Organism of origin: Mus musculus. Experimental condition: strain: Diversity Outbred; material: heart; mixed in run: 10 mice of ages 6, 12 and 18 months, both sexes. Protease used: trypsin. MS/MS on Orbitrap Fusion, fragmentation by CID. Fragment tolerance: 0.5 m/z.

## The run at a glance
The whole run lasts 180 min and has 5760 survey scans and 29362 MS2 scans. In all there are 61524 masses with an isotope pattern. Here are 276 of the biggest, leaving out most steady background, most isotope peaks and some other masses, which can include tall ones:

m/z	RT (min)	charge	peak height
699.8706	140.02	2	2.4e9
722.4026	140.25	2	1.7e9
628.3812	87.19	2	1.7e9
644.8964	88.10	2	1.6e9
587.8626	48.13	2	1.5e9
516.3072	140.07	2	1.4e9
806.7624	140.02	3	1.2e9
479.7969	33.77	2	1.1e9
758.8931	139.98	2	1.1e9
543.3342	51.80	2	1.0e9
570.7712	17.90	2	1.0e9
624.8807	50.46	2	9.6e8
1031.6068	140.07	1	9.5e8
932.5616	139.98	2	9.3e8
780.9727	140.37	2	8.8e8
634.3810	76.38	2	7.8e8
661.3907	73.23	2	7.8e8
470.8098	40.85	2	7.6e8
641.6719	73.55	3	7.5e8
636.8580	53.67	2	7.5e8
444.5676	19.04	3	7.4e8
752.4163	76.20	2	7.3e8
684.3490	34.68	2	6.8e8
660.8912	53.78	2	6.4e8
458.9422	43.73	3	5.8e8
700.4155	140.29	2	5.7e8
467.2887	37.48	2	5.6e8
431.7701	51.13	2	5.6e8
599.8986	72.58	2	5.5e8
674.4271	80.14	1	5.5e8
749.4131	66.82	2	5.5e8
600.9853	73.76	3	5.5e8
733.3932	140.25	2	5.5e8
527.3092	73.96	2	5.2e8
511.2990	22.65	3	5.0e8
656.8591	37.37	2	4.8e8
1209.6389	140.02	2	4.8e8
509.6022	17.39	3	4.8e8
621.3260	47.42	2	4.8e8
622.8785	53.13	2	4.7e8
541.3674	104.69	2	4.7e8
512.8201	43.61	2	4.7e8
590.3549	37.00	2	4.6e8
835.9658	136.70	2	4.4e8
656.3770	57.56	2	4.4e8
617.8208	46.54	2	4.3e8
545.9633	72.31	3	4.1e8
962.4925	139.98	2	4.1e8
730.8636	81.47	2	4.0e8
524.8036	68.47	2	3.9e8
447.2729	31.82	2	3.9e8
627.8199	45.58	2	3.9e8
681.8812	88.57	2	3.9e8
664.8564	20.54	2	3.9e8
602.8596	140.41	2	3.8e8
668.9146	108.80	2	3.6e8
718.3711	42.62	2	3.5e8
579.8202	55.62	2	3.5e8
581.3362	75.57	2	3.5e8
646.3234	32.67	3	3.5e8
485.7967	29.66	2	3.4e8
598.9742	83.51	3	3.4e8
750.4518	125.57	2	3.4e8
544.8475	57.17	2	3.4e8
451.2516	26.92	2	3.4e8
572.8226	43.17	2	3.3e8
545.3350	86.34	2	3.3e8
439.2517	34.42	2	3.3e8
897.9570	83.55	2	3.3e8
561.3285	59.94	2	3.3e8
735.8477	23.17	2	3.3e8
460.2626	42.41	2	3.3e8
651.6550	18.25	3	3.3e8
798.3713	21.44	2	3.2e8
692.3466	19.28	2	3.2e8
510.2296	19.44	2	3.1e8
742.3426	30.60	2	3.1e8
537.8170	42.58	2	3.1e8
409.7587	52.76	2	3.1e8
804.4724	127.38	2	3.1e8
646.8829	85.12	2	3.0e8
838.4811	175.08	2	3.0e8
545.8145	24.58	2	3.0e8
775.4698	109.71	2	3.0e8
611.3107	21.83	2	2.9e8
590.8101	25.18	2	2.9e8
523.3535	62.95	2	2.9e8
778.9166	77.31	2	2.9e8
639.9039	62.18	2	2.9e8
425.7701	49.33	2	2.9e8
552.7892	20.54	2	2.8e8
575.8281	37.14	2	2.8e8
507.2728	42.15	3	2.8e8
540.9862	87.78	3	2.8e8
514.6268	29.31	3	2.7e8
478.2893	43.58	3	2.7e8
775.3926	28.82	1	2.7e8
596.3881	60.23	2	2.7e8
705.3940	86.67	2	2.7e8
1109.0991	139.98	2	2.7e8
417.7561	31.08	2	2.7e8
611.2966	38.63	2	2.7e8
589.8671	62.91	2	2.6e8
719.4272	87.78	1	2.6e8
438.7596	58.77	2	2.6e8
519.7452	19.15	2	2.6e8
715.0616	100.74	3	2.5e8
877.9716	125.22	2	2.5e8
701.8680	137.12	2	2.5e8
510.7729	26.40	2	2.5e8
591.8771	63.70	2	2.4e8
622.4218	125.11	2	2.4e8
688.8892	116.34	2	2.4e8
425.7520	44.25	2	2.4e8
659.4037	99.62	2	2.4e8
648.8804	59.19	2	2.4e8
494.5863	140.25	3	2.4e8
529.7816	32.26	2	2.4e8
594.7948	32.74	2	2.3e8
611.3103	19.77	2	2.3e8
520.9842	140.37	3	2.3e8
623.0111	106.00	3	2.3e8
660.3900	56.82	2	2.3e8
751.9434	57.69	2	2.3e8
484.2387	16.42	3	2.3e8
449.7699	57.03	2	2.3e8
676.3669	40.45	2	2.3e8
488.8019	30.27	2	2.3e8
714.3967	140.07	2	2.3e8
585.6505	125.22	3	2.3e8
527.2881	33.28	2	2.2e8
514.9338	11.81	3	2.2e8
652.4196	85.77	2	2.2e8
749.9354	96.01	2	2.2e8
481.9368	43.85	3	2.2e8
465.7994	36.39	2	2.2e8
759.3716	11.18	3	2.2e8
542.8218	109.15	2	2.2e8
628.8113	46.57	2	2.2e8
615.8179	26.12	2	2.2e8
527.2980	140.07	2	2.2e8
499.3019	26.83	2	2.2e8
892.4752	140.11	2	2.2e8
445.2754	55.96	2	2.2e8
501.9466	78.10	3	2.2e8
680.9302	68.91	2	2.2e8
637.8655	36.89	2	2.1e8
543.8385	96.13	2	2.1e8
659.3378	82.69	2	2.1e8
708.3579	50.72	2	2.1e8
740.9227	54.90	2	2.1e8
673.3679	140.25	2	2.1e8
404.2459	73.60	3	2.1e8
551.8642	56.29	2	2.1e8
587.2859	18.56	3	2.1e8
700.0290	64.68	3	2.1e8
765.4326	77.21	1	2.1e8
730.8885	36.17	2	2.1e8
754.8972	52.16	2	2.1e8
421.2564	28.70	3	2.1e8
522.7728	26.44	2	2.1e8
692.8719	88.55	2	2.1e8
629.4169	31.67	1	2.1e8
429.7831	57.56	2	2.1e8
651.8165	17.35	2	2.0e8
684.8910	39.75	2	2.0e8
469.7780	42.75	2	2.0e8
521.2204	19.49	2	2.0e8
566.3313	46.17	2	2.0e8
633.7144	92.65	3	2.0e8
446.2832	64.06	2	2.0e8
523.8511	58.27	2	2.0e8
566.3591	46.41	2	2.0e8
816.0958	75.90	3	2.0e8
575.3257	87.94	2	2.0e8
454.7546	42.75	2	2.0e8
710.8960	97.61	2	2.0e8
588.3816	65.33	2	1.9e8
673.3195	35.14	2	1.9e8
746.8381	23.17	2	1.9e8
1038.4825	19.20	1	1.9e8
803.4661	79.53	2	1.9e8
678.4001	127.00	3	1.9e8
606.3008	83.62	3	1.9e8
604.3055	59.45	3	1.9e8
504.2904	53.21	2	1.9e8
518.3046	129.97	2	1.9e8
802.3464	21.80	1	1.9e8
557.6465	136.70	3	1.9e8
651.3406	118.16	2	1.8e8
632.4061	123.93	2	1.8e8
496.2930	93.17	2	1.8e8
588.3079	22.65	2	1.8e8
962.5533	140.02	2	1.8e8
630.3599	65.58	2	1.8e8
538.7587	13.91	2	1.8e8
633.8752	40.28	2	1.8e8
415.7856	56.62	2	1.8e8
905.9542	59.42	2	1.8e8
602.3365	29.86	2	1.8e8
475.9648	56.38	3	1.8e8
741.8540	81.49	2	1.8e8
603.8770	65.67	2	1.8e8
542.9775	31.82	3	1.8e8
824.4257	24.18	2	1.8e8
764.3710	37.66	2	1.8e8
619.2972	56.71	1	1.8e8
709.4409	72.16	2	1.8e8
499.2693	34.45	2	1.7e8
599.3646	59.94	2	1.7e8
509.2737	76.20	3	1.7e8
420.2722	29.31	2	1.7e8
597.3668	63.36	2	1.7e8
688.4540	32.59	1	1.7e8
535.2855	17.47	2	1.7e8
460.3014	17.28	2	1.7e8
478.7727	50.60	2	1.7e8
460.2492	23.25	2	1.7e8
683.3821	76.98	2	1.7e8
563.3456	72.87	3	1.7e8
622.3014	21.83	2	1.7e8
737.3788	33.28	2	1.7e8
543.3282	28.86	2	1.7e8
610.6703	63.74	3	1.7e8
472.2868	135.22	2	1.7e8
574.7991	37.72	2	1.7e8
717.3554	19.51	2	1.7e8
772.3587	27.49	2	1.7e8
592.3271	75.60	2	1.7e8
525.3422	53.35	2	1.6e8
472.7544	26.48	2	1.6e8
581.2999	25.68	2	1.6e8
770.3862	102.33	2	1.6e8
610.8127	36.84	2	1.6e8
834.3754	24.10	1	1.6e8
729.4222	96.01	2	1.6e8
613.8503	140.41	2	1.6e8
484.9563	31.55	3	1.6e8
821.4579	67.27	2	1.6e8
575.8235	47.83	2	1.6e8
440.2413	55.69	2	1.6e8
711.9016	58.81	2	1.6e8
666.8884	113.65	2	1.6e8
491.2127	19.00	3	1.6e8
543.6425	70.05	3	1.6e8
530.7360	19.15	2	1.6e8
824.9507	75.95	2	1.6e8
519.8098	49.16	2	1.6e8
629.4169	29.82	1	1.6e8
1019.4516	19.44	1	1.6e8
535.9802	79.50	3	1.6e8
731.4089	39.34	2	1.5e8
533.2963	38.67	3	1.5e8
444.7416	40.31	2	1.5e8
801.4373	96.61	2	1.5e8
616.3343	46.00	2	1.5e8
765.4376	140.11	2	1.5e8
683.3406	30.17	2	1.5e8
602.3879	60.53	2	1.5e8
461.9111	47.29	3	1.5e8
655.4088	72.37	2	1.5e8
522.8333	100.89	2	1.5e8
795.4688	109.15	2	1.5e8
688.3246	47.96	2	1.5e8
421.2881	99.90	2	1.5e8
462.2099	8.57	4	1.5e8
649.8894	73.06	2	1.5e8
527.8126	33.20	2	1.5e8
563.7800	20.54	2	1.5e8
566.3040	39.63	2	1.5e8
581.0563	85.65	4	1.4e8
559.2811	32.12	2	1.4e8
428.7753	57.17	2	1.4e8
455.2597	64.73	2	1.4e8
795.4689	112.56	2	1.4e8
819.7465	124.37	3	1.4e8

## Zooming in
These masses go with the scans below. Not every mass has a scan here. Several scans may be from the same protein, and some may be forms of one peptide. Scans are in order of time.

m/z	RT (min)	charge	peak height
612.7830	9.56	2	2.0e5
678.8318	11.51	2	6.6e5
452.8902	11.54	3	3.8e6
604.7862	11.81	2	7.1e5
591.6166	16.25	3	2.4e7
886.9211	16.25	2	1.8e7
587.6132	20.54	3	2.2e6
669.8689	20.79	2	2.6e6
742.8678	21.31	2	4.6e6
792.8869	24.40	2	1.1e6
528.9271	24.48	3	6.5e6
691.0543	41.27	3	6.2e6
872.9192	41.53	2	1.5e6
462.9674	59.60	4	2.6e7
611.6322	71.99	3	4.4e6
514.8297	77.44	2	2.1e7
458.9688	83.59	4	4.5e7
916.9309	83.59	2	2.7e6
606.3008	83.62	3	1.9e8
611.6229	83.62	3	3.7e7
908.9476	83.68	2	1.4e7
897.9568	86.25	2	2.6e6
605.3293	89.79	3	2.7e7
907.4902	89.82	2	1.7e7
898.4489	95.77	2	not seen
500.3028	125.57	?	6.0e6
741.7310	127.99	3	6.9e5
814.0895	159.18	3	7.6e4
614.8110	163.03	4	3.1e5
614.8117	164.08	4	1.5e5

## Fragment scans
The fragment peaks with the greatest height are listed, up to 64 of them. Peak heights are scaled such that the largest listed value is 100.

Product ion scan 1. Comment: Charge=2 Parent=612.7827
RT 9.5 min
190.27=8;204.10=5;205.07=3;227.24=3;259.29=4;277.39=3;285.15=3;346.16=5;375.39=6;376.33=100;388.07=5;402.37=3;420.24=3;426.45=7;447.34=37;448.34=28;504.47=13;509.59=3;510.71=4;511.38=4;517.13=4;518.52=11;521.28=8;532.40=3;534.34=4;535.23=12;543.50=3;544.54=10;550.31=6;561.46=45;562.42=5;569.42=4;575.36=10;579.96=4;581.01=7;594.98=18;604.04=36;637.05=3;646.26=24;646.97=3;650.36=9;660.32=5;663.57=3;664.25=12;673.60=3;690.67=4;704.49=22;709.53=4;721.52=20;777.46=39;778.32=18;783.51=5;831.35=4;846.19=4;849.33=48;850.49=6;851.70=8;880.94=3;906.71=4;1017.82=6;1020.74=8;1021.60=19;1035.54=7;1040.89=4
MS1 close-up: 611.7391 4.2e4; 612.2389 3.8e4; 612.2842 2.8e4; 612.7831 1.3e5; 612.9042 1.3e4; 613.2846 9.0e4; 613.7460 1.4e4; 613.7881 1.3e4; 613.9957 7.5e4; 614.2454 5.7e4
Annotation: y1 at 376.33; b7 at 849.33; y3 at 561.46; y5 at 777.46; parent-H2O++ at 604.04; b5-H2O at 646.26; y5 13C at 778.32; y2 at 504.47; b4 at 535.23; b5 at 664.25; y7++ at 518.52; b1 at 190.27; y7 at 1035.54; b7 13C at 850.49; y3 13C at 562.42; b7-H2O at 831.35; b4-H2O at 517.13; y3-H2O at 543.50; a3 at 420.24
Potential peptides:
1. (+42.01)-M(+15.99)EESEGQK(+229.16): high, 99%

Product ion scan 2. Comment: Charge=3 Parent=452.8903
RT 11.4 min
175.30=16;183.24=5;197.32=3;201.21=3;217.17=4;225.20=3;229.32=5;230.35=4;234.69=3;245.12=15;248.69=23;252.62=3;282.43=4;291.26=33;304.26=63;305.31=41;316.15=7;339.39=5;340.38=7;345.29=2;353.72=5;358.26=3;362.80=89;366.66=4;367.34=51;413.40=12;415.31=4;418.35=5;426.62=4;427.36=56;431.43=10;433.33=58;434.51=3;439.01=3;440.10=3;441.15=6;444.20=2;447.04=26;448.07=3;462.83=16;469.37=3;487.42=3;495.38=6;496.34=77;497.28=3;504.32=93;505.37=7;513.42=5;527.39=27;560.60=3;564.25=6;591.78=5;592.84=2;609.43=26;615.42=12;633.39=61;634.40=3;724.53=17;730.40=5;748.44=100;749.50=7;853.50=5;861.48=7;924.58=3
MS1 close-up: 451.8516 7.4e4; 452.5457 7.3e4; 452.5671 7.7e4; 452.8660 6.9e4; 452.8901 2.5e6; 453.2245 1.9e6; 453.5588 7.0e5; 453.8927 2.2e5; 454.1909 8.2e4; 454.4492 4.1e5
Annotation: y6 at 748.44; y4 at 504.32; b4++ at 362.80; b2 at 496.34; y2 at 304.26; y5 at 633.39; y3 at 433.33; b5++ at 427.36; b1 at 367.34; b7++ at 527.39; b3 at 609.43; parent-H2O+++ at 447.04; b2++ at 248.69; b4 at 724.53; y1 at 175.30; b6++ at 462.83; y5-H2O at 615.42; y7++ at 431.43; y4 13C at 505.37; y7 at 861.48; y6 13C at 749.50; y6-H2O at 730.40; b5 at 853.50; a1 at 339.39; y3-H2O at 415.31; y3 13C at 434.51; y5 13C at 634.40; b6 at 924.58; b2 13C at 497.28
Potential peptides:
1. (+229.16)-HELDEAEER: high, 99%

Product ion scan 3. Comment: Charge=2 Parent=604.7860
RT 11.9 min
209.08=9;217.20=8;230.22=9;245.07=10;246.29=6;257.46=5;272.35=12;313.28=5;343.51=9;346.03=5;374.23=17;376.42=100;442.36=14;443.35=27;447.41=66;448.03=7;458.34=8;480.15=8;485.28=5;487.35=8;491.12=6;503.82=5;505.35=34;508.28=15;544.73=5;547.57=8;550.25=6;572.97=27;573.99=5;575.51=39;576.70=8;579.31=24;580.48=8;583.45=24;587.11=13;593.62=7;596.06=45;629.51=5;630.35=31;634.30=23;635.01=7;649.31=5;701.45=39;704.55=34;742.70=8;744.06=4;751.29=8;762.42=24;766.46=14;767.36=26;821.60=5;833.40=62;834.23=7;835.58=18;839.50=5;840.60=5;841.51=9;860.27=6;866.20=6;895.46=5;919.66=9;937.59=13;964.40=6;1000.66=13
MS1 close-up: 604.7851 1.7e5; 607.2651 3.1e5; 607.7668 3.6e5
Annotation: y1 at 376.42; y2 at 447.41; b7 at 833.40; parent-H2O++ at 596.06; y3 at 575.51; b4 at 505.35; y4 at 704.55; b6 at 762.42; b5 at 634.30; y5 at 835.58; b3 at 374.23; b2 at 245.07; b4-H2O at 487.35; y3 13C at 576.70; y7++ at 547.57; a2 at 217.20; b7 13C at 834.23
Potential peptides:
1. DEEMEQAK(+229.16): high, 99%

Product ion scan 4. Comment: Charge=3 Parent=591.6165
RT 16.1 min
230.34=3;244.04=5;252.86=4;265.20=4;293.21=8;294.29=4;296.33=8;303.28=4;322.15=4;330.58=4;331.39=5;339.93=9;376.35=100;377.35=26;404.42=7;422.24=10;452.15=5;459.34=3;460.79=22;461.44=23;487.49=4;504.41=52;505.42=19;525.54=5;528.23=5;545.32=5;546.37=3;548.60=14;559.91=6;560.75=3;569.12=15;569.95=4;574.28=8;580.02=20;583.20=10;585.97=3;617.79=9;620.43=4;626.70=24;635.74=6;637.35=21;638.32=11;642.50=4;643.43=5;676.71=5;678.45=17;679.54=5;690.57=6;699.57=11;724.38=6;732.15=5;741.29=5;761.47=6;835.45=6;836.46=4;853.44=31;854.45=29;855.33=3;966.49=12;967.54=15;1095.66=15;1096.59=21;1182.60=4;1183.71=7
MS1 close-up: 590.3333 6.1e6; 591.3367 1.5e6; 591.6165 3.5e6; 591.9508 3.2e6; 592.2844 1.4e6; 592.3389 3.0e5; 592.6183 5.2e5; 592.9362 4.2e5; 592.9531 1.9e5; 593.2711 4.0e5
Annotation: y1 at 376.35; y2 at 504.41; b7 at 853.44; y1 13C at 377.35; y6++ at 460.79; b5 at 637.35; y2 13C at 505.42; y4 at 678.45; b9 at 1095.66; y8++ at 569.12; b9++ at 548.60; b8 at 966.49; b12++ at 699.57; b5 13C at 638.32; b3 at 422.24; y4++ at 339.93; b2 at 293.21; y3++ at 296.33; b6 at 724.38; y7++ at 525.54; y4 13C at 679.54; y2++ at 252.86; b10 at 1182.60; a2 at 265.20
Potential peptides:
1. YEESQSELESSQK(+229.16): high, 99%

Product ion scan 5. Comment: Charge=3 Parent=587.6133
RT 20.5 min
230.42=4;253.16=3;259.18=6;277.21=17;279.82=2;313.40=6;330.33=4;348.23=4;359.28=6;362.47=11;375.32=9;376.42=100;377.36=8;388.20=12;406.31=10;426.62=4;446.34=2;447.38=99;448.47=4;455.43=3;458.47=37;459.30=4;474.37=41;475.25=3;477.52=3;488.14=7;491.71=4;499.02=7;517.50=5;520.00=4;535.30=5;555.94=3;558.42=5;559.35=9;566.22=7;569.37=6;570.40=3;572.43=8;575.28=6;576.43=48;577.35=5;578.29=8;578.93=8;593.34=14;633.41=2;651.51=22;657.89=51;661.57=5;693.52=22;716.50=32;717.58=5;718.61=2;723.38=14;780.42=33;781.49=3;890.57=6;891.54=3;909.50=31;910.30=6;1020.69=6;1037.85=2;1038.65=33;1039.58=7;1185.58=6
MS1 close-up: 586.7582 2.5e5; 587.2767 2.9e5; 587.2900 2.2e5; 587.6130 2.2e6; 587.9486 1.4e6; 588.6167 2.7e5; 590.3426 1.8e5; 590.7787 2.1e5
Annotation: y1 at 376.42; y2 at 447.38; b8++ at 657.89; y3 at 576.43; b6 at 1038.65; b4 at 780.42; b5 at 909.50; b9++ at 693.52; b3 at 651.51; y4 at 723.38; b7++ at 593.34; y4++ at 362.47; y3-NH3 at 559.35; y1 13C at 377.36; b6 13C at 1039.58; b7 at 1185.58; y3-H2O at 558.42; y3 13C at 577.35; y2 13C at 448.47; b6++ at 520.00; b5++ at 455.43; b4 13C at 781.49; y7++ at 555.94; b3-H2O at 633.41
Potential peptides:
1. (+229.16)-EQ(+0.98)YEEEM(+15.99)EAK(+229.16): high, 98%

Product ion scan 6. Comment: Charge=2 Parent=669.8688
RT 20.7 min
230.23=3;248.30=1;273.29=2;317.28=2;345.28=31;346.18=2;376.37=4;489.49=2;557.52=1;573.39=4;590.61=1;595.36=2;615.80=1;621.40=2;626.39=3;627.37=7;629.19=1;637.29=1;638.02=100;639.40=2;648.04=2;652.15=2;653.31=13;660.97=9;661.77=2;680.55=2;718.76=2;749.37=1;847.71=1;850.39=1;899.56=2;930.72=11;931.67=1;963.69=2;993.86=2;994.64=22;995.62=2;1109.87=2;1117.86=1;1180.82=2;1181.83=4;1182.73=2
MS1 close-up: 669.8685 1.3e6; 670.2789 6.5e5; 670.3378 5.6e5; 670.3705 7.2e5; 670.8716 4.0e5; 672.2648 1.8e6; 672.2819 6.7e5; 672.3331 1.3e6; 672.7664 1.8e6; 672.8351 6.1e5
Annotation: b1 at 345.28; y6 at 994.64; parent-H2O++ at 660.97; y1 at 376.37; y3-NH3 at 573.39; b3 at 621.40; y4 at 718.76; y6 13C at 995.62; b6 at 963.69; y2 at 489.49
Potential peptides:
1. (+229.16)-N(+0.98)M(+15.99)EQTIK(+229.16): high, 99%

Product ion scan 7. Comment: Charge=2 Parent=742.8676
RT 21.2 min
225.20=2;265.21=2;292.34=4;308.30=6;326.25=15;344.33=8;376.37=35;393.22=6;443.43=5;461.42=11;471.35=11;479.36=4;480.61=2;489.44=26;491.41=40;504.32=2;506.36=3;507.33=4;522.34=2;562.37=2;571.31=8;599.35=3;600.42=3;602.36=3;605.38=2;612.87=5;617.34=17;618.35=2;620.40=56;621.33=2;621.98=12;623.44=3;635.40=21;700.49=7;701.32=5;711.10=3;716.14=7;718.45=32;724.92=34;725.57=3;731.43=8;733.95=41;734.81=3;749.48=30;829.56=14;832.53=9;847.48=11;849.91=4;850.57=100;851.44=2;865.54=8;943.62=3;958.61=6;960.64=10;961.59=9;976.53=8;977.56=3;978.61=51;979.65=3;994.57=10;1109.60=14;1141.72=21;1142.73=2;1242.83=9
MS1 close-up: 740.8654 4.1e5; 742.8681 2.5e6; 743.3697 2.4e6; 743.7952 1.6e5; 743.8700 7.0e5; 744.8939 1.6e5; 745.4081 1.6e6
Annotation: y5 at 850.57; y3 at 620.40; y6 at 978.61; parent-H2O++ at 733.95; y2 at 491.41; y1 at 376.37; b6-H2O at 718.45; y4 at 749.48; b4-H2O at 489.44; b5 at 635.40; y7 at 1141.72; b5-H2O at 617.34; b3-H2O at 326.25; b9 at 1109.60; y8++ at 621.98; b7-H2O at 847.48; b8 at 994.57; y6-H2O at 960.64; y8 at 1242.83; y5-H2O at 832.53; b3 at 344.33; y4-H2O at 731.43; b8-H2O at 976.53; b7 at 865.54; b4 at 507.33; a4 at 479.36; y3-H2O at 602.36; y6 13C at 979.65; y5 13C at 851.44; y3 13C at 621.33; b2-H2O at 225.20; y7 13C at 1142.73
Potential peptides:
1. ELTYQTEEDK(+229.16): high, 99%

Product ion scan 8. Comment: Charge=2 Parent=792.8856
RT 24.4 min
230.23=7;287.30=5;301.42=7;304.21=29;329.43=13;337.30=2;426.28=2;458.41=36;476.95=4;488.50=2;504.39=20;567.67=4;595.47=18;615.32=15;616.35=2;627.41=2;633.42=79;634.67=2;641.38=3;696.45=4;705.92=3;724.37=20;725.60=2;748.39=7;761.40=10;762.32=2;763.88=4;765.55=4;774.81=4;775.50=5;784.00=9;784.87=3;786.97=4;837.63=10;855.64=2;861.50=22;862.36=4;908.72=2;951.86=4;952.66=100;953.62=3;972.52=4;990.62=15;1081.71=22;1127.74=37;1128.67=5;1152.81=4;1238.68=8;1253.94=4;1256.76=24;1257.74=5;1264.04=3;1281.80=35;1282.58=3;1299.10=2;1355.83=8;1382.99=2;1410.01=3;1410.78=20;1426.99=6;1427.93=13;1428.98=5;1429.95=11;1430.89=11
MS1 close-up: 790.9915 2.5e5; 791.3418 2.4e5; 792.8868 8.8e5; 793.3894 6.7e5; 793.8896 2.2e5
Against scan 2, this peptide measures about 228.11 Da heavier. Recurring here: scan 2's y2, y4, y5, y6 and y7. Moved by the same mass, divided by the ion's charge: scan 2's b1 to 595.47 (b3 here), b2 to 724.37 (b4 here), b3 to 837.63 (b5 here), b4 to 952.66 (b6 here), b4++ to 476.95 (b6++ here).
Annotation: b6 at 952.66; y5 at 633.42; y9 at 1127.74; b2 at 458.41; b9 at 1281.80; y2 at 304.21; y10 at 1256.76; b7 at 1081.71; y7 at 861.50; b10 at 1410.78; y4 at 504.39; b4 at 724.37; b3 at 595.47; y8 at 990.62; b1 at 329.43; b5 at 837.63; parent-H2O++ at 784.00; y10-H2O at 1238.68; a1 at 301.42; y6 at 748.39; y10 13C at 1257.74; y2-NH3 at 287.30; y9 13C at 1128.67; y8-H2O at 972.52; b6++ at 476.95; a4 at 696.45; b8 at 1152.81; y7 13C at 862.36; b6 13C at 953.62
Potential peptides:
1. (+229.16)-VQ(+0.98)HELDEAEER: high, 99%

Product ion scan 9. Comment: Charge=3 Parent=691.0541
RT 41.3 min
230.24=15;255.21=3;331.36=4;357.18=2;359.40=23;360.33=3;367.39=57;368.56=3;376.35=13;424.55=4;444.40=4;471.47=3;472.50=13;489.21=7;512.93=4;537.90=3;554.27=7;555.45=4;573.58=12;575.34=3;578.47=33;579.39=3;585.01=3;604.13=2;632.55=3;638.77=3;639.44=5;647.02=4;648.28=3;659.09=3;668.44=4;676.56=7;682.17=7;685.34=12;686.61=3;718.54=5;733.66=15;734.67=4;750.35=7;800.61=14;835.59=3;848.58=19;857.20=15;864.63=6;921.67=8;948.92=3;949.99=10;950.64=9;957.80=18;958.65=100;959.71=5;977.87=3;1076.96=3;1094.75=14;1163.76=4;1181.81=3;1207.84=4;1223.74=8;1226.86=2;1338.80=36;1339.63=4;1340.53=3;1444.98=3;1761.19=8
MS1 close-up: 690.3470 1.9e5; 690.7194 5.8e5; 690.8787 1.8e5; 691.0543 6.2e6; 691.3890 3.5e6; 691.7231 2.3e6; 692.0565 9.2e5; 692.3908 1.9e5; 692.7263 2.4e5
Annotation: y2++ at 367.39; b9 at 1338.80; b1 at 359.40; y2 at 733.66; y10++ at 857.20; y9++ at 800.61; b7 at 1094.75; y1 at 376.35; b2 at 472.50; b3 at 573.58; parent-H2O+++ at 685.34; b8 at 1223.74; y5++ at 554.27; y8++ at 750.35; b5 at 864.63; b4-H2O at 718.54; y7++ at 668.44; a1 at 331.36; b9 13C at 1339.63; y2 13C at 734.67; a2 at 444.40; y6 at 1207.84; y4 at 977.87; b1 13C at 360.33
Potential peptides:
1. (+229.16)-ELTYQTEEDK(+229.16)K(+229.16): high, 99%

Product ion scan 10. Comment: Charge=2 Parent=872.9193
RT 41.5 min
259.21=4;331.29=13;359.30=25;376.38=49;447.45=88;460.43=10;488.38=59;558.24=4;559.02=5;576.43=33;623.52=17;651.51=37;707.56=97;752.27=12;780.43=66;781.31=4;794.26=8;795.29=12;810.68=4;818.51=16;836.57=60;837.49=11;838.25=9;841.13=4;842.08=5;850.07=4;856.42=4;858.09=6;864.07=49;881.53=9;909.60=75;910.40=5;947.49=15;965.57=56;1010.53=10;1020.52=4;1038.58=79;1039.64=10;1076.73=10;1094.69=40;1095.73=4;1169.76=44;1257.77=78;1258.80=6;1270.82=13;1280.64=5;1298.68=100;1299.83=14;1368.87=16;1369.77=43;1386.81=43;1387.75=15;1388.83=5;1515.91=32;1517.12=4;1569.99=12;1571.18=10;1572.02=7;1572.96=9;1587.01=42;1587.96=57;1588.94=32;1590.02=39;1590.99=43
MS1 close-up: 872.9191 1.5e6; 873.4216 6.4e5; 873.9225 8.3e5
Relative to scan 5, the neutral mass is about 15.99 Da lighter. Shared peaks include scan 5's b3, b4, b5, b6, y1, y2 and y3. Moved by the same mass: scan 5's b7 to 1169.76, y4 to 707.56.
Annotation: b8 at 1298.68; y4 at 707.56; y2 at 447.45; b6 at 1038.58; y8 at 1257.77; b5 at 909.60; b4 at 780.43; y5 at 836.57; b2 at 488.38; y6 at 965.57; parent-H2O++ at 864.07; y1 at 376.38; b7 at 1169.76; y9 at 1386.81; b9 at 1369.77; y7 at 1094.69; b3 at 651.51; y3 at 576.43; b1 at 359.30; a3 at 623.52; y5-H2O at 818.51; y9 13C at 1387.75; b8 13C at 1299.83; a1 at 331.29; y5 13C at 837.49; a2 at 460.43; b6 13C at 1039.64; y7-H2O at 1076.73; a6 at 1010.53; a5 at 881.53; y8 13C at 1258.80; b8-H2O at 1280.64; y7 13C at 1095.73; b6-H2O at 1020.52; b4 13C at 781.31
Potential peptides:
1. (+229.16)-EQ(+0.98)YEEEMEAK(+229.16): high, 99%

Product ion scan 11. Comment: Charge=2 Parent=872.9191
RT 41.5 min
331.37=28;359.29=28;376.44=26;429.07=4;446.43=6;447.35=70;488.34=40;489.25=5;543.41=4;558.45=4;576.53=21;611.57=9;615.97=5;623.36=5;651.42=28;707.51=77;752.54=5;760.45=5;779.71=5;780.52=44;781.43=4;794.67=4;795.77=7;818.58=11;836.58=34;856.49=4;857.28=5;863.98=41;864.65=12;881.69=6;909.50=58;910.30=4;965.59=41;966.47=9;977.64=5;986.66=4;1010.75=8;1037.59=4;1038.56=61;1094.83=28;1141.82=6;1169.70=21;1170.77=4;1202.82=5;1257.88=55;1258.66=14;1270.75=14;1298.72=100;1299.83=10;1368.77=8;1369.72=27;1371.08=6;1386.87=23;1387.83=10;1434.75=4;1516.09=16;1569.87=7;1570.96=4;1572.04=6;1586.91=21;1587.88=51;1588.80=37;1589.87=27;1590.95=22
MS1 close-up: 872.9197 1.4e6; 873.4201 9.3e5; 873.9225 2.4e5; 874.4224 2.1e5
Same precursor as scan 10 and at about the same time. The peaks in common include scan 10's y2, y3, y4, y5, y6, y7, y8 and y9.
Annotation: b8 at 1298.72; y4 at 707.51; y2 at 447.35; b6 at 1038.56; b5 at 909.50; y8 at 1257.88; b4 at 780.52; y6 at 965.59; parent-H2O++ at 863.98; b2 at 488.34; y5 at 836.58; y7 at 1094.83; b1 at 359.29; b3 at 651.42; a1 at 331.37; b9 at 1369.72; y1 at 376.44; y9 at 1386.87; b7 at 1169.70; y3 at 576.53; a8 at 1270.75; y5-H2O at 818.58; b8 13C at 1299.83; y9 13C at 1387.83; y6 13C at 966.47; y9-H2O at 1368.77; b2 13C at 489.25; a3 at 623.36; a4 at 752.54; b7 13C at 1170.77; b4 13C at 781.43; y3-H2O at 558.45
Potential peptides:
1. (+229.16)-EQ(+0.98)YEEEMEAK(+229.16): high, 99%

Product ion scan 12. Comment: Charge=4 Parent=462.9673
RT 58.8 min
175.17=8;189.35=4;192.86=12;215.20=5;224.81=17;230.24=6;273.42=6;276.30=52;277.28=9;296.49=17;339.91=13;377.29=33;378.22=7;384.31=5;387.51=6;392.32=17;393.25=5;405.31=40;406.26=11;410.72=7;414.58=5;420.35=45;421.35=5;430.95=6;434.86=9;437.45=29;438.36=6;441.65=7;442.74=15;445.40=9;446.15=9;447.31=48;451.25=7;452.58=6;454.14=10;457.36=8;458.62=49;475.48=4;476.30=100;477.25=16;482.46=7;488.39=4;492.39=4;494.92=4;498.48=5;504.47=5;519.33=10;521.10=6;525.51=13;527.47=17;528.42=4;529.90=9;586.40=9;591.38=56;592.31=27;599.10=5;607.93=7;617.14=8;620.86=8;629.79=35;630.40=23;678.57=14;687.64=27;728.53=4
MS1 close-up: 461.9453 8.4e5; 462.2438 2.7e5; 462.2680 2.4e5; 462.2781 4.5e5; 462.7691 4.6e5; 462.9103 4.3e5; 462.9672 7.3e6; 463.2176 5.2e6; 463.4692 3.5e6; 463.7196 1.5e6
Annotation: y4 or b2 at 476.30; b3 at 591.38; y2 at 276.30; parent-H2O++++ at 458.62; y3 at 405.31; y11++ at 629.79; b1 at 377.29; b3 13C at 592.31; y12++ or b10++ at 687.64; y3 13C at 406.26; y9++ at 529.90; y10++ at 586.40; y11-H2O++ at 620.86; y1 at 175.17; b1 13C at 378.22
Potential peptides:
1. (+229.16)-M(+15.99)VDSLQTSLDAETR with a calcium ion in place of two protons (+37.947 Da) (unlocalised): fairly high, 90%

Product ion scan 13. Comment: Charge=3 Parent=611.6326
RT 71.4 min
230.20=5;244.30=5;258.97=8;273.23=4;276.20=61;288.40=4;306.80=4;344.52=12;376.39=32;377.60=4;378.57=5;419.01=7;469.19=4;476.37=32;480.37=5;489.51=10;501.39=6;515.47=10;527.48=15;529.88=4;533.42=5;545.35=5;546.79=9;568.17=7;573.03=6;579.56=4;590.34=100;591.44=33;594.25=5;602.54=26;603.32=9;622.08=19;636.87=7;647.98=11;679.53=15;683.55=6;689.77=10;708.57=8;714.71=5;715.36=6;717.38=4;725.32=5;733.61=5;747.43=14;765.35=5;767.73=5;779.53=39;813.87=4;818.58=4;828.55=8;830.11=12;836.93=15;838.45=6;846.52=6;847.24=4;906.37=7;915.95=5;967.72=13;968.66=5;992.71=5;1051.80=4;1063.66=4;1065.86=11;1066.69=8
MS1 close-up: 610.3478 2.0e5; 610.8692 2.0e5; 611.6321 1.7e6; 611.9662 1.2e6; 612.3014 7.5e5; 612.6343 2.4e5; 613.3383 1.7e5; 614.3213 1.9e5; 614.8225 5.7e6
Annotation: -
Potential peptides: unidentified

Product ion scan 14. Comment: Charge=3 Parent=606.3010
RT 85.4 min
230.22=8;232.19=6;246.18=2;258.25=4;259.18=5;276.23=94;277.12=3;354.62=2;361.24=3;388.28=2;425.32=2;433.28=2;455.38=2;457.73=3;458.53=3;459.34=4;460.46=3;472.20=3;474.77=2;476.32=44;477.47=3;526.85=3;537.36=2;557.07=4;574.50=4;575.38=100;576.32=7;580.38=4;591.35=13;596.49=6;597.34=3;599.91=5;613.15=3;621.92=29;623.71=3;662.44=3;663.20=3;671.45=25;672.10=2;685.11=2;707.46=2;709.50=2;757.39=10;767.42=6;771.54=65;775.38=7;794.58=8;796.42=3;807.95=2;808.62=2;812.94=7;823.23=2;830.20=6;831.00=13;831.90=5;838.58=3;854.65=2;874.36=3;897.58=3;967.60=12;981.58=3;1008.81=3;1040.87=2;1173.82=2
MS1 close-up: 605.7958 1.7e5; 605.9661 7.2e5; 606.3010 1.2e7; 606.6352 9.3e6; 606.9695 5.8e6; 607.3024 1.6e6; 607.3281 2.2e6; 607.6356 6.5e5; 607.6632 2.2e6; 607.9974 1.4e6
Annotation: b3 at 575.38; y2 at 276.23; b12++ at 771.54; y4 at 476.32; y11++ at 621.92; b10++ at 671.45; b5-H2O at 757.39; b13-H2O++ at 812.94; b3 13C at 576.32; y2-NH3 at 259.18; y2-H2O at 258.25; b4 at 662.44; y7-NH3 at 796.42; y8++ at 457.73; b1 at 361.24; y4 13C at 477.47
Potential peptides:
1. (+229.16)-MVDSLQTSLDAETR plus a sodium ion in place of a proton (+21.982 Da), site not determined: fairly high, 90%

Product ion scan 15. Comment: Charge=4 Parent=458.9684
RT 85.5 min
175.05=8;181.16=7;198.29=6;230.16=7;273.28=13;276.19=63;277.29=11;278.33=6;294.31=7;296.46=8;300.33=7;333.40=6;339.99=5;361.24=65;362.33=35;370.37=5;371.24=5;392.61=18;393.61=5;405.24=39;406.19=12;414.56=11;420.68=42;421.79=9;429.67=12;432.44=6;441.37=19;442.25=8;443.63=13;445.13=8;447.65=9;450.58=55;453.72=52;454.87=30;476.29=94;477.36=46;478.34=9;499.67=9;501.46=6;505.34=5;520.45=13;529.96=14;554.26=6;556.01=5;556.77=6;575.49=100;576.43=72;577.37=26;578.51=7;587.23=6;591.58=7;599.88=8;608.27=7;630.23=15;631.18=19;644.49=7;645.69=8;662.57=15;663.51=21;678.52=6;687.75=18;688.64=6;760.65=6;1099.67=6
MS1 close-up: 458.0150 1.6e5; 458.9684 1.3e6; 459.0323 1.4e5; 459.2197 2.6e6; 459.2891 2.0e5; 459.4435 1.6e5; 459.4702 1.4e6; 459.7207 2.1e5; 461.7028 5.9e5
Annotation: -
Potential peptides: unidentified

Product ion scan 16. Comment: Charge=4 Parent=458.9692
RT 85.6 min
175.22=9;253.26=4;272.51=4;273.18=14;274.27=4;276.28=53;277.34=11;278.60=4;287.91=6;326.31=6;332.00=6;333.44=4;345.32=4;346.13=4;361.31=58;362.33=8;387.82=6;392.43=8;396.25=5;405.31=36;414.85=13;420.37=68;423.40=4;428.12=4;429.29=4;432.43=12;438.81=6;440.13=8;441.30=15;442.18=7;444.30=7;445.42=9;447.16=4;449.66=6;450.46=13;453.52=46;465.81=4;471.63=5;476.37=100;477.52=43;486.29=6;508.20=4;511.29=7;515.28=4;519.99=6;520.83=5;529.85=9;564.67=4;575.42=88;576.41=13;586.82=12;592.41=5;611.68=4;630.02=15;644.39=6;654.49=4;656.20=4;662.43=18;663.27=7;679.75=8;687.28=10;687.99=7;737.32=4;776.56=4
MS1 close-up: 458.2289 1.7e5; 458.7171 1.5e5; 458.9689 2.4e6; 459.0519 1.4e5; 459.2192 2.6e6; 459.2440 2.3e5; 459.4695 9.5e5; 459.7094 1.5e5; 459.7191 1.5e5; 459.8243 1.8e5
Relative to scan 12, the neutral mass is about 15.99 Da lighter. Recurring here: scan 12's y1, y2, y3, y9++ and y11++. Moved by the same mass: that scan's b1 to 361.31, b3 to 575.42.
Annotation: y4 at 476.37; b3 at 575.42; b1 at 361.31; y2 at 276.28; y4 13C at 477.52; y3 at 405.31; b4 at 662.43; y11++ at 630.02; b3 13C at 576.41; a2 at 432.43; y12++ at 687.28; y9++ at 529.85; y1 at 175.22; b1 13C at 362.33; b4 13C at 663.27; b4-H2O at 644.39; y8++ at 465.81
Potential peptides:
1. (+229.16)-MVDSLQTSLDAETR with a calcium ion in place of two protons (+37.947 Da); the site is not settled: fairly high, 90%

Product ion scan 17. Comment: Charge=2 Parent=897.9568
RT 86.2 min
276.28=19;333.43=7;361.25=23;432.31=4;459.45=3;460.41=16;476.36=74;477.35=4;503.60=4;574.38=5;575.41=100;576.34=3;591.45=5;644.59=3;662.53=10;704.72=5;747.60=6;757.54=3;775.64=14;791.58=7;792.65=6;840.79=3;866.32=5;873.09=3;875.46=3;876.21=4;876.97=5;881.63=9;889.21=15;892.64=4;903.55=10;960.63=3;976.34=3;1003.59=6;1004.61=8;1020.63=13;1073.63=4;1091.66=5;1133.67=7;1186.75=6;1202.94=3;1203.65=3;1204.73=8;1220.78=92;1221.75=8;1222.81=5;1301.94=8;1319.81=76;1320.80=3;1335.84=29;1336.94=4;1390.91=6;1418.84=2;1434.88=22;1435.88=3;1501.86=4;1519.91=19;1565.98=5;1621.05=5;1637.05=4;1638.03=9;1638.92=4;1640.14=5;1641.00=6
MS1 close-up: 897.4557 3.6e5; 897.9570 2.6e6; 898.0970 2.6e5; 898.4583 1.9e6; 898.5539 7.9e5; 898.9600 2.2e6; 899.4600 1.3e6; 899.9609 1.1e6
Compared with scan 14, this peptide measures about 21.98 Da lighter. The peaks in common include scan 14's b1, b3, b4, y2 and y4.
Annotation: b3 at 575.41; y11 at 1220.78; b10 at 1319.81; y4 at 476.36; y12 at 1335.84; b1 at 361.25; y13 at 1434.88; b12 at 1519.91; y2 at 276.28; b2 at 460.41; parent-H2O++ at 889.21; b5 at 775.64; y9 at 1020.63; b4 at 662.53; b6 at 903.55; b7 at 1004.61; b9 at 1204.73; y11 13C at 1221.75; a1 at 333.43; y10 at 1133.67; y7 at 791.58; b9-H2O at 1186.75; y9-NH3 at 1003.59; b11 at 1390.91; a5 at 747.60; y5 at 591.45; b13 at 1621.05; y5-NH3 at 574.38; b8 at 1091.66; y8 at 892.64; y4 13C at 477.35; y12 13C at 1336.94; a2 at 432.31; b8-H2O at 1073.63; b12-H2O at 1501.86; b5-H2O at 757.54; b4-H2O at 644.59; y11-NH3 at 1203.65; y13 13C at 1435.88; b3 13C at 576.34; b10 13C at 1320.80
Potential peptides:
1. (+229.16)-MVDSLQTSLDAETR: high, 99%

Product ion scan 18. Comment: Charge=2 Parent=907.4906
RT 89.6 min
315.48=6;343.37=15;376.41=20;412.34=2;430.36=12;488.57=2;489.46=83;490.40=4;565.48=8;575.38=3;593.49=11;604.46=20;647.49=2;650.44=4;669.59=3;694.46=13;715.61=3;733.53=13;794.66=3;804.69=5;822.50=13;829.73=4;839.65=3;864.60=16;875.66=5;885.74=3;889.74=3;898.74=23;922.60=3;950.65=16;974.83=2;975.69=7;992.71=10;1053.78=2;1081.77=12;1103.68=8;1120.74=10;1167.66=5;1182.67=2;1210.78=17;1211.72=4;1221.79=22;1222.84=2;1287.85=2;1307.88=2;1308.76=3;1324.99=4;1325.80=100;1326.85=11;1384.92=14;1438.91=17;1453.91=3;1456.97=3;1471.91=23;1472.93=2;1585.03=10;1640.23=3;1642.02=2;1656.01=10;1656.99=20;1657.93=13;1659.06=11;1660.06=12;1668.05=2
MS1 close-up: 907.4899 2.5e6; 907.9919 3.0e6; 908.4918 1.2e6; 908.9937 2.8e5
Annotation: b9 at 1325.80; y2 at 489.46; y10 at 1471.91; parent-H2O++ at 898.74; y8 at 1221.79; y3 at 604.46; y1 at 376.41; b8 at 1210.78; b10 at 1438.91; y5 at 864.60; b6 at 950.65; b1 at 343.37; y9 at 1384.92; b5 at 822.50; y4 at 733.53; b4 at 694.46; b7 at 1081.77; b2 at 430.36; b3 at 593.49; b9 13C at 1326.85; y7 at 1120.74; y6 at 992.71; a3 at 565.48; y7-NH3 at 1103.68; y6-NH3 at 975.69; a1 at 315.48; b5-H2O at 804.69; b8 13C at 1211.72; y2 13C at 490.40; b9-NH3 at 1308.76; a6 at 922.60; y4-H2O at 715.61; y10-H2O at 1453.91; a5 at 794.66; b3-H2O at 575.38; y8 13C at 1222.84; b2-H2O at 412.34; a8 at 1182.67; y10 13C at 1472.93; a7 at 1053.78; b9-H2O at 1307.88
Potential peptides:
1. (+229.16)-LSYTQQMEDLK(+229.16): high, 99%

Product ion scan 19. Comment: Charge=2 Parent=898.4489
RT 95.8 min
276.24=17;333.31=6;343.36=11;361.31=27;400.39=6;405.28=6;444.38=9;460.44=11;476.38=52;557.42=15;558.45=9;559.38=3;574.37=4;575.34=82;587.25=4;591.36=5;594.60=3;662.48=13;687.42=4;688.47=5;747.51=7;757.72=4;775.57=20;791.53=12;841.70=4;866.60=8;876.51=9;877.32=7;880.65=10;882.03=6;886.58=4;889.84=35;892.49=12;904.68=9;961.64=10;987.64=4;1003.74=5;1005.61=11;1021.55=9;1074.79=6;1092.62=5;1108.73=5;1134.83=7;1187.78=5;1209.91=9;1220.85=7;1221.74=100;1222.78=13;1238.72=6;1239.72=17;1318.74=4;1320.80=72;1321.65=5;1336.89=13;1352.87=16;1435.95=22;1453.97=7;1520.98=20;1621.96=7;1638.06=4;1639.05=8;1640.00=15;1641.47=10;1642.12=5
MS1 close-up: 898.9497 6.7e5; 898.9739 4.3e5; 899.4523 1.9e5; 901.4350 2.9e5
Compared with scan 17, this peptide measures about 0.98 Da heavier. Recurring here: scan 17's b3, b4, b5, y2, y4, y5, y7 and y8.
Annotation: y11 at 1221.74; b3 at 575.34; b10 at 1320.80; y4 at 476.38; parent-H2O++ at 889.84; b1 at 361.31; y13 at 1435.95; b12 at 1520.98; b5 at 775.57; y2 at 276.24; b3-H2O at 557.42; y11 13C at 1222.78; y12 at 1336.89; b4 at 662.48; y8 at 892.49; y7 at 791.53; b2 at 460.44; b7 at 1005.61; b6 at 904.68; y9 at 1021.55; a6 at 876.51; a5 at 747.51; b13 at 1621.96; y10 at 1134.83; b8-H2O at 1074.79; y3 at 405.28; a1 at 333.31; b8 at 1092.62; y5 at 591.36; b9-H2O at 1187.78; y9-H2O at 1003.74; b10 13C at 1321.65; y5-NH3 at 574.37; b7-H2O at 987.64; b6-H2O at 886.58; y6-NH3 at 687.42; y12-H2O at 1318.74
Potential peptides:
1. (+229.16)-MVDSLQ(+0.98)TSLDAETR: high, 99%

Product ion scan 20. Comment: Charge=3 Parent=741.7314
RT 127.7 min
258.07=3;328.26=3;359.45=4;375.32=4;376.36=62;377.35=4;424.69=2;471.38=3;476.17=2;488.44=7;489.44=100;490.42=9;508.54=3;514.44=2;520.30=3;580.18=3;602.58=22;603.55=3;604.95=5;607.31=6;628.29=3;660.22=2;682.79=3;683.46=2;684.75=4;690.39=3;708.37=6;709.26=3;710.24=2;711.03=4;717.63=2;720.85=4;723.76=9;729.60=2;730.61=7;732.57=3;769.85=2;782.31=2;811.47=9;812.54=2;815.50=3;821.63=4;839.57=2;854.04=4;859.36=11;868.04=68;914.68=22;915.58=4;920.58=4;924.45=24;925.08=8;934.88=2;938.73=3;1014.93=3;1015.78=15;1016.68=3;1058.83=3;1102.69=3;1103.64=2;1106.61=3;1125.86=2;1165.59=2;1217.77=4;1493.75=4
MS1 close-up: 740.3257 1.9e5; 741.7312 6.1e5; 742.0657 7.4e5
Annotation: y2 at 489.44; b13++ at 868.04; y1 at 376.36; b14++ at 924.45; y3 at 602.58; b6 at 914.68; b7 at 1015.78; b13-H2O++ at 859.36; y2 13C at 490.42; y4 at 730.61; y8++ at 604.95; b11 at 1493.75; b9 at 1217.77; y1 13C at 377.35; b8 at 1102.69; b7 13C at 1016.68; b7++ at 508.54; b5 at 815.50; y3 13C at 603.55; b8 13C at 1103.64
Potential peptides:
1. (+229.16)-LELDDVTSN(+0.98)M(+15.99)EQIIK(+229.16): fairly high, 95%

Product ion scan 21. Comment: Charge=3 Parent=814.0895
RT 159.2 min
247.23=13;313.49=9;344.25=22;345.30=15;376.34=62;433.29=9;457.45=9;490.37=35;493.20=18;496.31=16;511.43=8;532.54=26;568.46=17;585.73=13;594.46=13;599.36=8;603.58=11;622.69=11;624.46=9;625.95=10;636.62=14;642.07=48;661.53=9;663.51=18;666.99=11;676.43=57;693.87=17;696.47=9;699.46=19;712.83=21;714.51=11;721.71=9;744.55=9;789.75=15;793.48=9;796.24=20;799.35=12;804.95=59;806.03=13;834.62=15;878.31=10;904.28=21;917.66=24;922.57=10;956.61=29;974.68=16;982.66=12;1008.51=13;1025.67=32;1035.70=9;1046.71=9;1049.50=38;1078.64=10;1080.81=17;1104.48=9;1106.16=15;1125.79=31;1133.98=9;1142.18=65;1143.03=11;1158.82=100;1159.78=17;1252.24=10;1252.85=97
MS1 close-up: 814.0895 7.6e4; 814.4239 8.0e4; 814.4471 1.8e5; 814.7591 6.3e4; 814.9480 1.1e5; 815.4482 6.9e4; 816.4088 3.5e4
Annotation: b8 at 1158.82; y1 at 376.34; y5 at 676.43; y10++ at 642.07; y17++ at 1049.50; y3 at 490.37; b7-H2O at 1025.67; b6 at 956.61; y7 at 917.66; b1 at 344.25; y11++ at 699.46; b8 13C at 1159.78; b9++ at 636.62; y13++ at 799.35; b4 at 714.51; b2 at 457.45; y2 at 433.29; b4-H2O at 696.47
Potential peptides:
1. (+229.16)-NLQEEISDLTEQLGEGGK(+229.16) + a sodium ion in place of a proton (+21.982 Da) (site open): fairly high, 90%

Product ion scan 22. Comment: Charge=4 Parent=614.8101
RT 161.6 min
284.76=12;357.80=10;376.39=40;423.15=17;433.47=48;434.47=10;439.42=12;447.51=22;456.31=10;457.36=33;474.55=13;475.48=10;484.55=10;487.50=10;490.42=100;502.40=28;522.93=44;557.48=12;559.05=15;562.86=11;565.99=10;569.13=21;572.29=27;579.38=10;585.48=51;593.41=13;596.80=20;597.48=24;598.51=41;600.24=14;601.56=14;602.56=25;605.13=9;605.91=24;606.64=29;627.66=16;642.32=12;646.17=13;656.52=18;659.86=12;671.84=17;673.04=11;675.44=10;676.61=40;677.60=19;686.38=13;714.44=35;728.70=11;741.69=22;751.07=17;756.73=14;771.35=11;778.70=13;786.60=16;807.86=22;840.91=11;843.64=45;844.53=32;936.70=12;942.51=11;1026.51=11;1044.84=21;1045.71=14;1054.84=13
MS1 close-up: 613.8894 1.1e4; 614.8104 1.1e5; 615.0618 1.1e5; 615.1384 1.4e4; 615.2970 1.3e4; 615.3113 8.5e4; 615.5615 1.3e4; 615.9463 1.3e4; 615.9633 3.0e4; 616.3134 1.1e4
Compared with scan 21, the neutral mass is about 15.96 Da heavier. The peaks in common include scan 21's b2, y1, y2 and y3.
Annotation: y3 at 490.42; b3 at 585.48; y2 at 433.47; b5 at 843.64; y1 at 376.39; y5 at 714.44; b2 at 457.36; b5 13C at 844.53; y12++ at 751.07; y9++ at 593.41; a3 at 557.48; y15++ at 936.70; b2-H2O at 439.42; y2 13C at 434.47; y5++ or b4++ at 357.80
Potential peptides:
1. (+229.16)-NLQEEISDLTEQLGEGGK(+229.16) + a calcium ion in place of two protons (+37.947 Da) (site open): fairly high, 90%

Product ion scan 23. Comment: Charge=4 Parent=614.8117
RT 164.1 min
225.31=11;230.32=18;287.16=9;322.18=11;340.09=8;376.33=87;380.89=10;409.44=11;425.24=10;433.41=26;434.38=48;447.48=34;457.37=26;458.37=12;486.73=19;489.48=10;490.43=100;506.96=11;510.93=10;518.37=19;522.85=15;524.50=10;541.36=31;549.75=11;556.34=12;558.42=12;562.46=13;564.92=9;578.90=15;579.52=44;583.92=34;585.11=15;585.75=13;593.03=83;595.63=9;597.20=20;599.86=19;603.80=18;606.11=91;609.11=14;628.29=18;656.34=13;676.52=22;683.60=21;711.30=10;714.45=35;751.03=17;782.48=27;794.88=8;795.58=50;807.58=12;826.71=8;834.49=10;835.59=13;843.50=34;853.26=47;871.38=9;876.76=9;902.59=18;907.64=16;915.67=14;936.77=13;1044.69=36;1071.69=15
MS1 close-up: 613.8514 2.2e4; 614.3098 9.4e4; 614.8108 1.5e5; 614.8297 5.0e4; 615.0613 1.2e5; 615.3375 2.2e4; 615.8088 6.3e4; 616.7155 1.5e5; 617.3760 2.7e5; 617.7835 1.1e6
Same precursor as scan 22, but 2 min later. A modification may sit on another residue here, which would move the fragments between the two sites. The peaks in common include that scan's b2, b5, y1, y2, y3, y12++ and y15++.
Annotation: y3 at 490.43; y1 at 376.33; y5 or b4 at 714.45; b5 at 843.50; b2 at 457.37; y2 at 433.41; y12++ at 751.03; y15++ at 936.77; y13++ at 807.58
Potential peptides:
1. (+229.16)-NLQEEISDLTEQLGEGGK(+229.16), carrying a potassium ion in place of a proton (+37.956 Da) at an undetermined site: fairly high, 90%

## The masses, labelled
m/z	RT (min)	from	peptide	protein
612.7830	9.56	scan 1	(+42.01)-M(+15.99)EESEGQK(+229.16)	Skt
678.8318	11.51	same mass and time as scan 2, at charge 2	(+229.16)-HELDEAEER	Myh6 (or a close relative)
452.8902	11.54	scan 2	(+229.16)-HELDEAEER	Myh6 (or a close relative)
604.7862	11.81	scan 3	DEEMEQAK(+229.16)	Myh6 (or a close relative)
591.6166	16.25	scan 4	YEESQSELESSQK(+229.16)	Myh6 (or a close relative)
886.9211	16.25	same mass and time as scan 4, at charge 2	YEESQSELESSQK(+229.16)	Myh6 (or a close relative)
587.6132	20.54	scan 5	(+229.16)-EQ(+0.98)YEEEM(+15.99)EAK(+229.16)	Myh6
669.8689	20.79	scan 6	(+229.16)-N(+0.98)M(+15.99)EQTIK(+229.16)	Myh6 (or a close relative)
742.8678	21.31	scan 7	ELTYQTEEDK(+229.16)	Myh6
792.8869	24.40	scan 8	(+229.16)-VQ(+0.98)HELDEAEER	Myh6 (or a close relative)
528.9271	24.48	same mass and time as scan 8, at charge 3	(+229.16)-VQ(+0.98)HELDEAEER	Myh6 (or a close relative)
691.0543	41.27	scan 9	(+229.16)-ELTYQTEEDK(+229.16)K(+229.16)	Myh6
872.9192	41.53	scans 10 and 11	(+229.16)-EQ(+0.98)YEEEMEAK(+229.16)	Myh6
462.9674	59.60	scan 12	(+229.16)-M(+15.99)VDSLQTSLDAETR plus a calcium ion in place of two protons (+37.947 Da), site not determined	Myh6 (or a close relative)
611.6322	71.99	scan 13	not assigned	-
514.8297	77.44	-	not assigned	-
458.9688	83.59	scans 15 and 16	(+229.16)-MVDSLQTSLDAETR + a calcium ion in place of two protons (+37.947 Da) (site open)	Myh6 (or a close relative)
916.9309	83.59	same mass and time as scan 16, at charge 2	(+229.16)-MVDSLQTSLDAETR with a calcium ion in place of two protons (+37.947 Da); the site is not settled	Myh6 (or a close relative)
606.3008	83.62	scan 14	(+229.16)-MVDSLQTSLDAETR and a sodium ion in place of a proton (+21.982 Da), position not fixed by the fragments	Myh6 (or a close relative)
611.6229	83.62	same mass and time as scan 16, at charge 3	(+229.16)-MVDSLQTSLDAETR plus a calcium ion in place of two protons (+37.947 Da), site not determined	Myh6 (or a close relative)
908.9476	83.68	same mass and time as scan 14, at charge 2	(+229.16)-MVDSLQTSLDAETR plus a sodium ion in place of a proton (+21.982 Da), site not determined	Myh6 (or a close relative)
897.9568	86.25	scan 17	(+229.16)-MVDSLQTSLDAETR	Myh6 (or a close relative)
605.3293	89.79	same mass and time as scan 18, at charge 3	(+229.16)-LSYTQQMEDLK(+229.16)	Myh6
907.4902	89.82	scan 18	(+229.16)-LSYTQQMEDLK(+229.16)	Myh6
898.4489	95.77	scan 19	(+229.16)-MVDSLQ(+0.98)TSLDAETR	Myh6 (or a close relative)
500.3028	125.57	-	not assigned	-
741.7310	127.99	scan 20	(+229.16)-LELDDVTSN(+0.98)M(+15.99)EQIIK(+229.16)	Myh6 (or a close relative)
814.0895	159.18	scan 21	(+229.16)-NLQEEISDLTEQLGEGGK(+229.16), carrying a sodium ion in place of a proton (+21.982 Da) at an undetermined site	Myh6
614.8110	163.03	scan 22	(+229.16)-NLQEEISDLTEQLGEGGK(+229.16), carrying a calcium ion in place of two protons (+37.947 Da) at an undetermined site	Myh6
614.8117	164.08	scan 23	(+229.16)-NLQEEISDLTEQLGEGGK(+229.16) plus a potassium ion in place of a proton (+37.956 Da), site not determined	Myh6

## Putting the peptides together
- Scans 2, 3, 4, 5, 6, 7, 8, 9, 10, 11, 12, 14, 16, 17, 18, 19, 20, 21, 22 and 23: 12 peptides of Myosin-6 (Myh6, Q02566). These scans cover residues 1228-1242, 1308-1318, 1347-1356, 1462-1474, 1506-1523, 1582-1589, 1595-1608, 1787-1793, 1851-1861 and 1901-1911 of its 1938 residues. 7 of the peptides could also come from a close relative.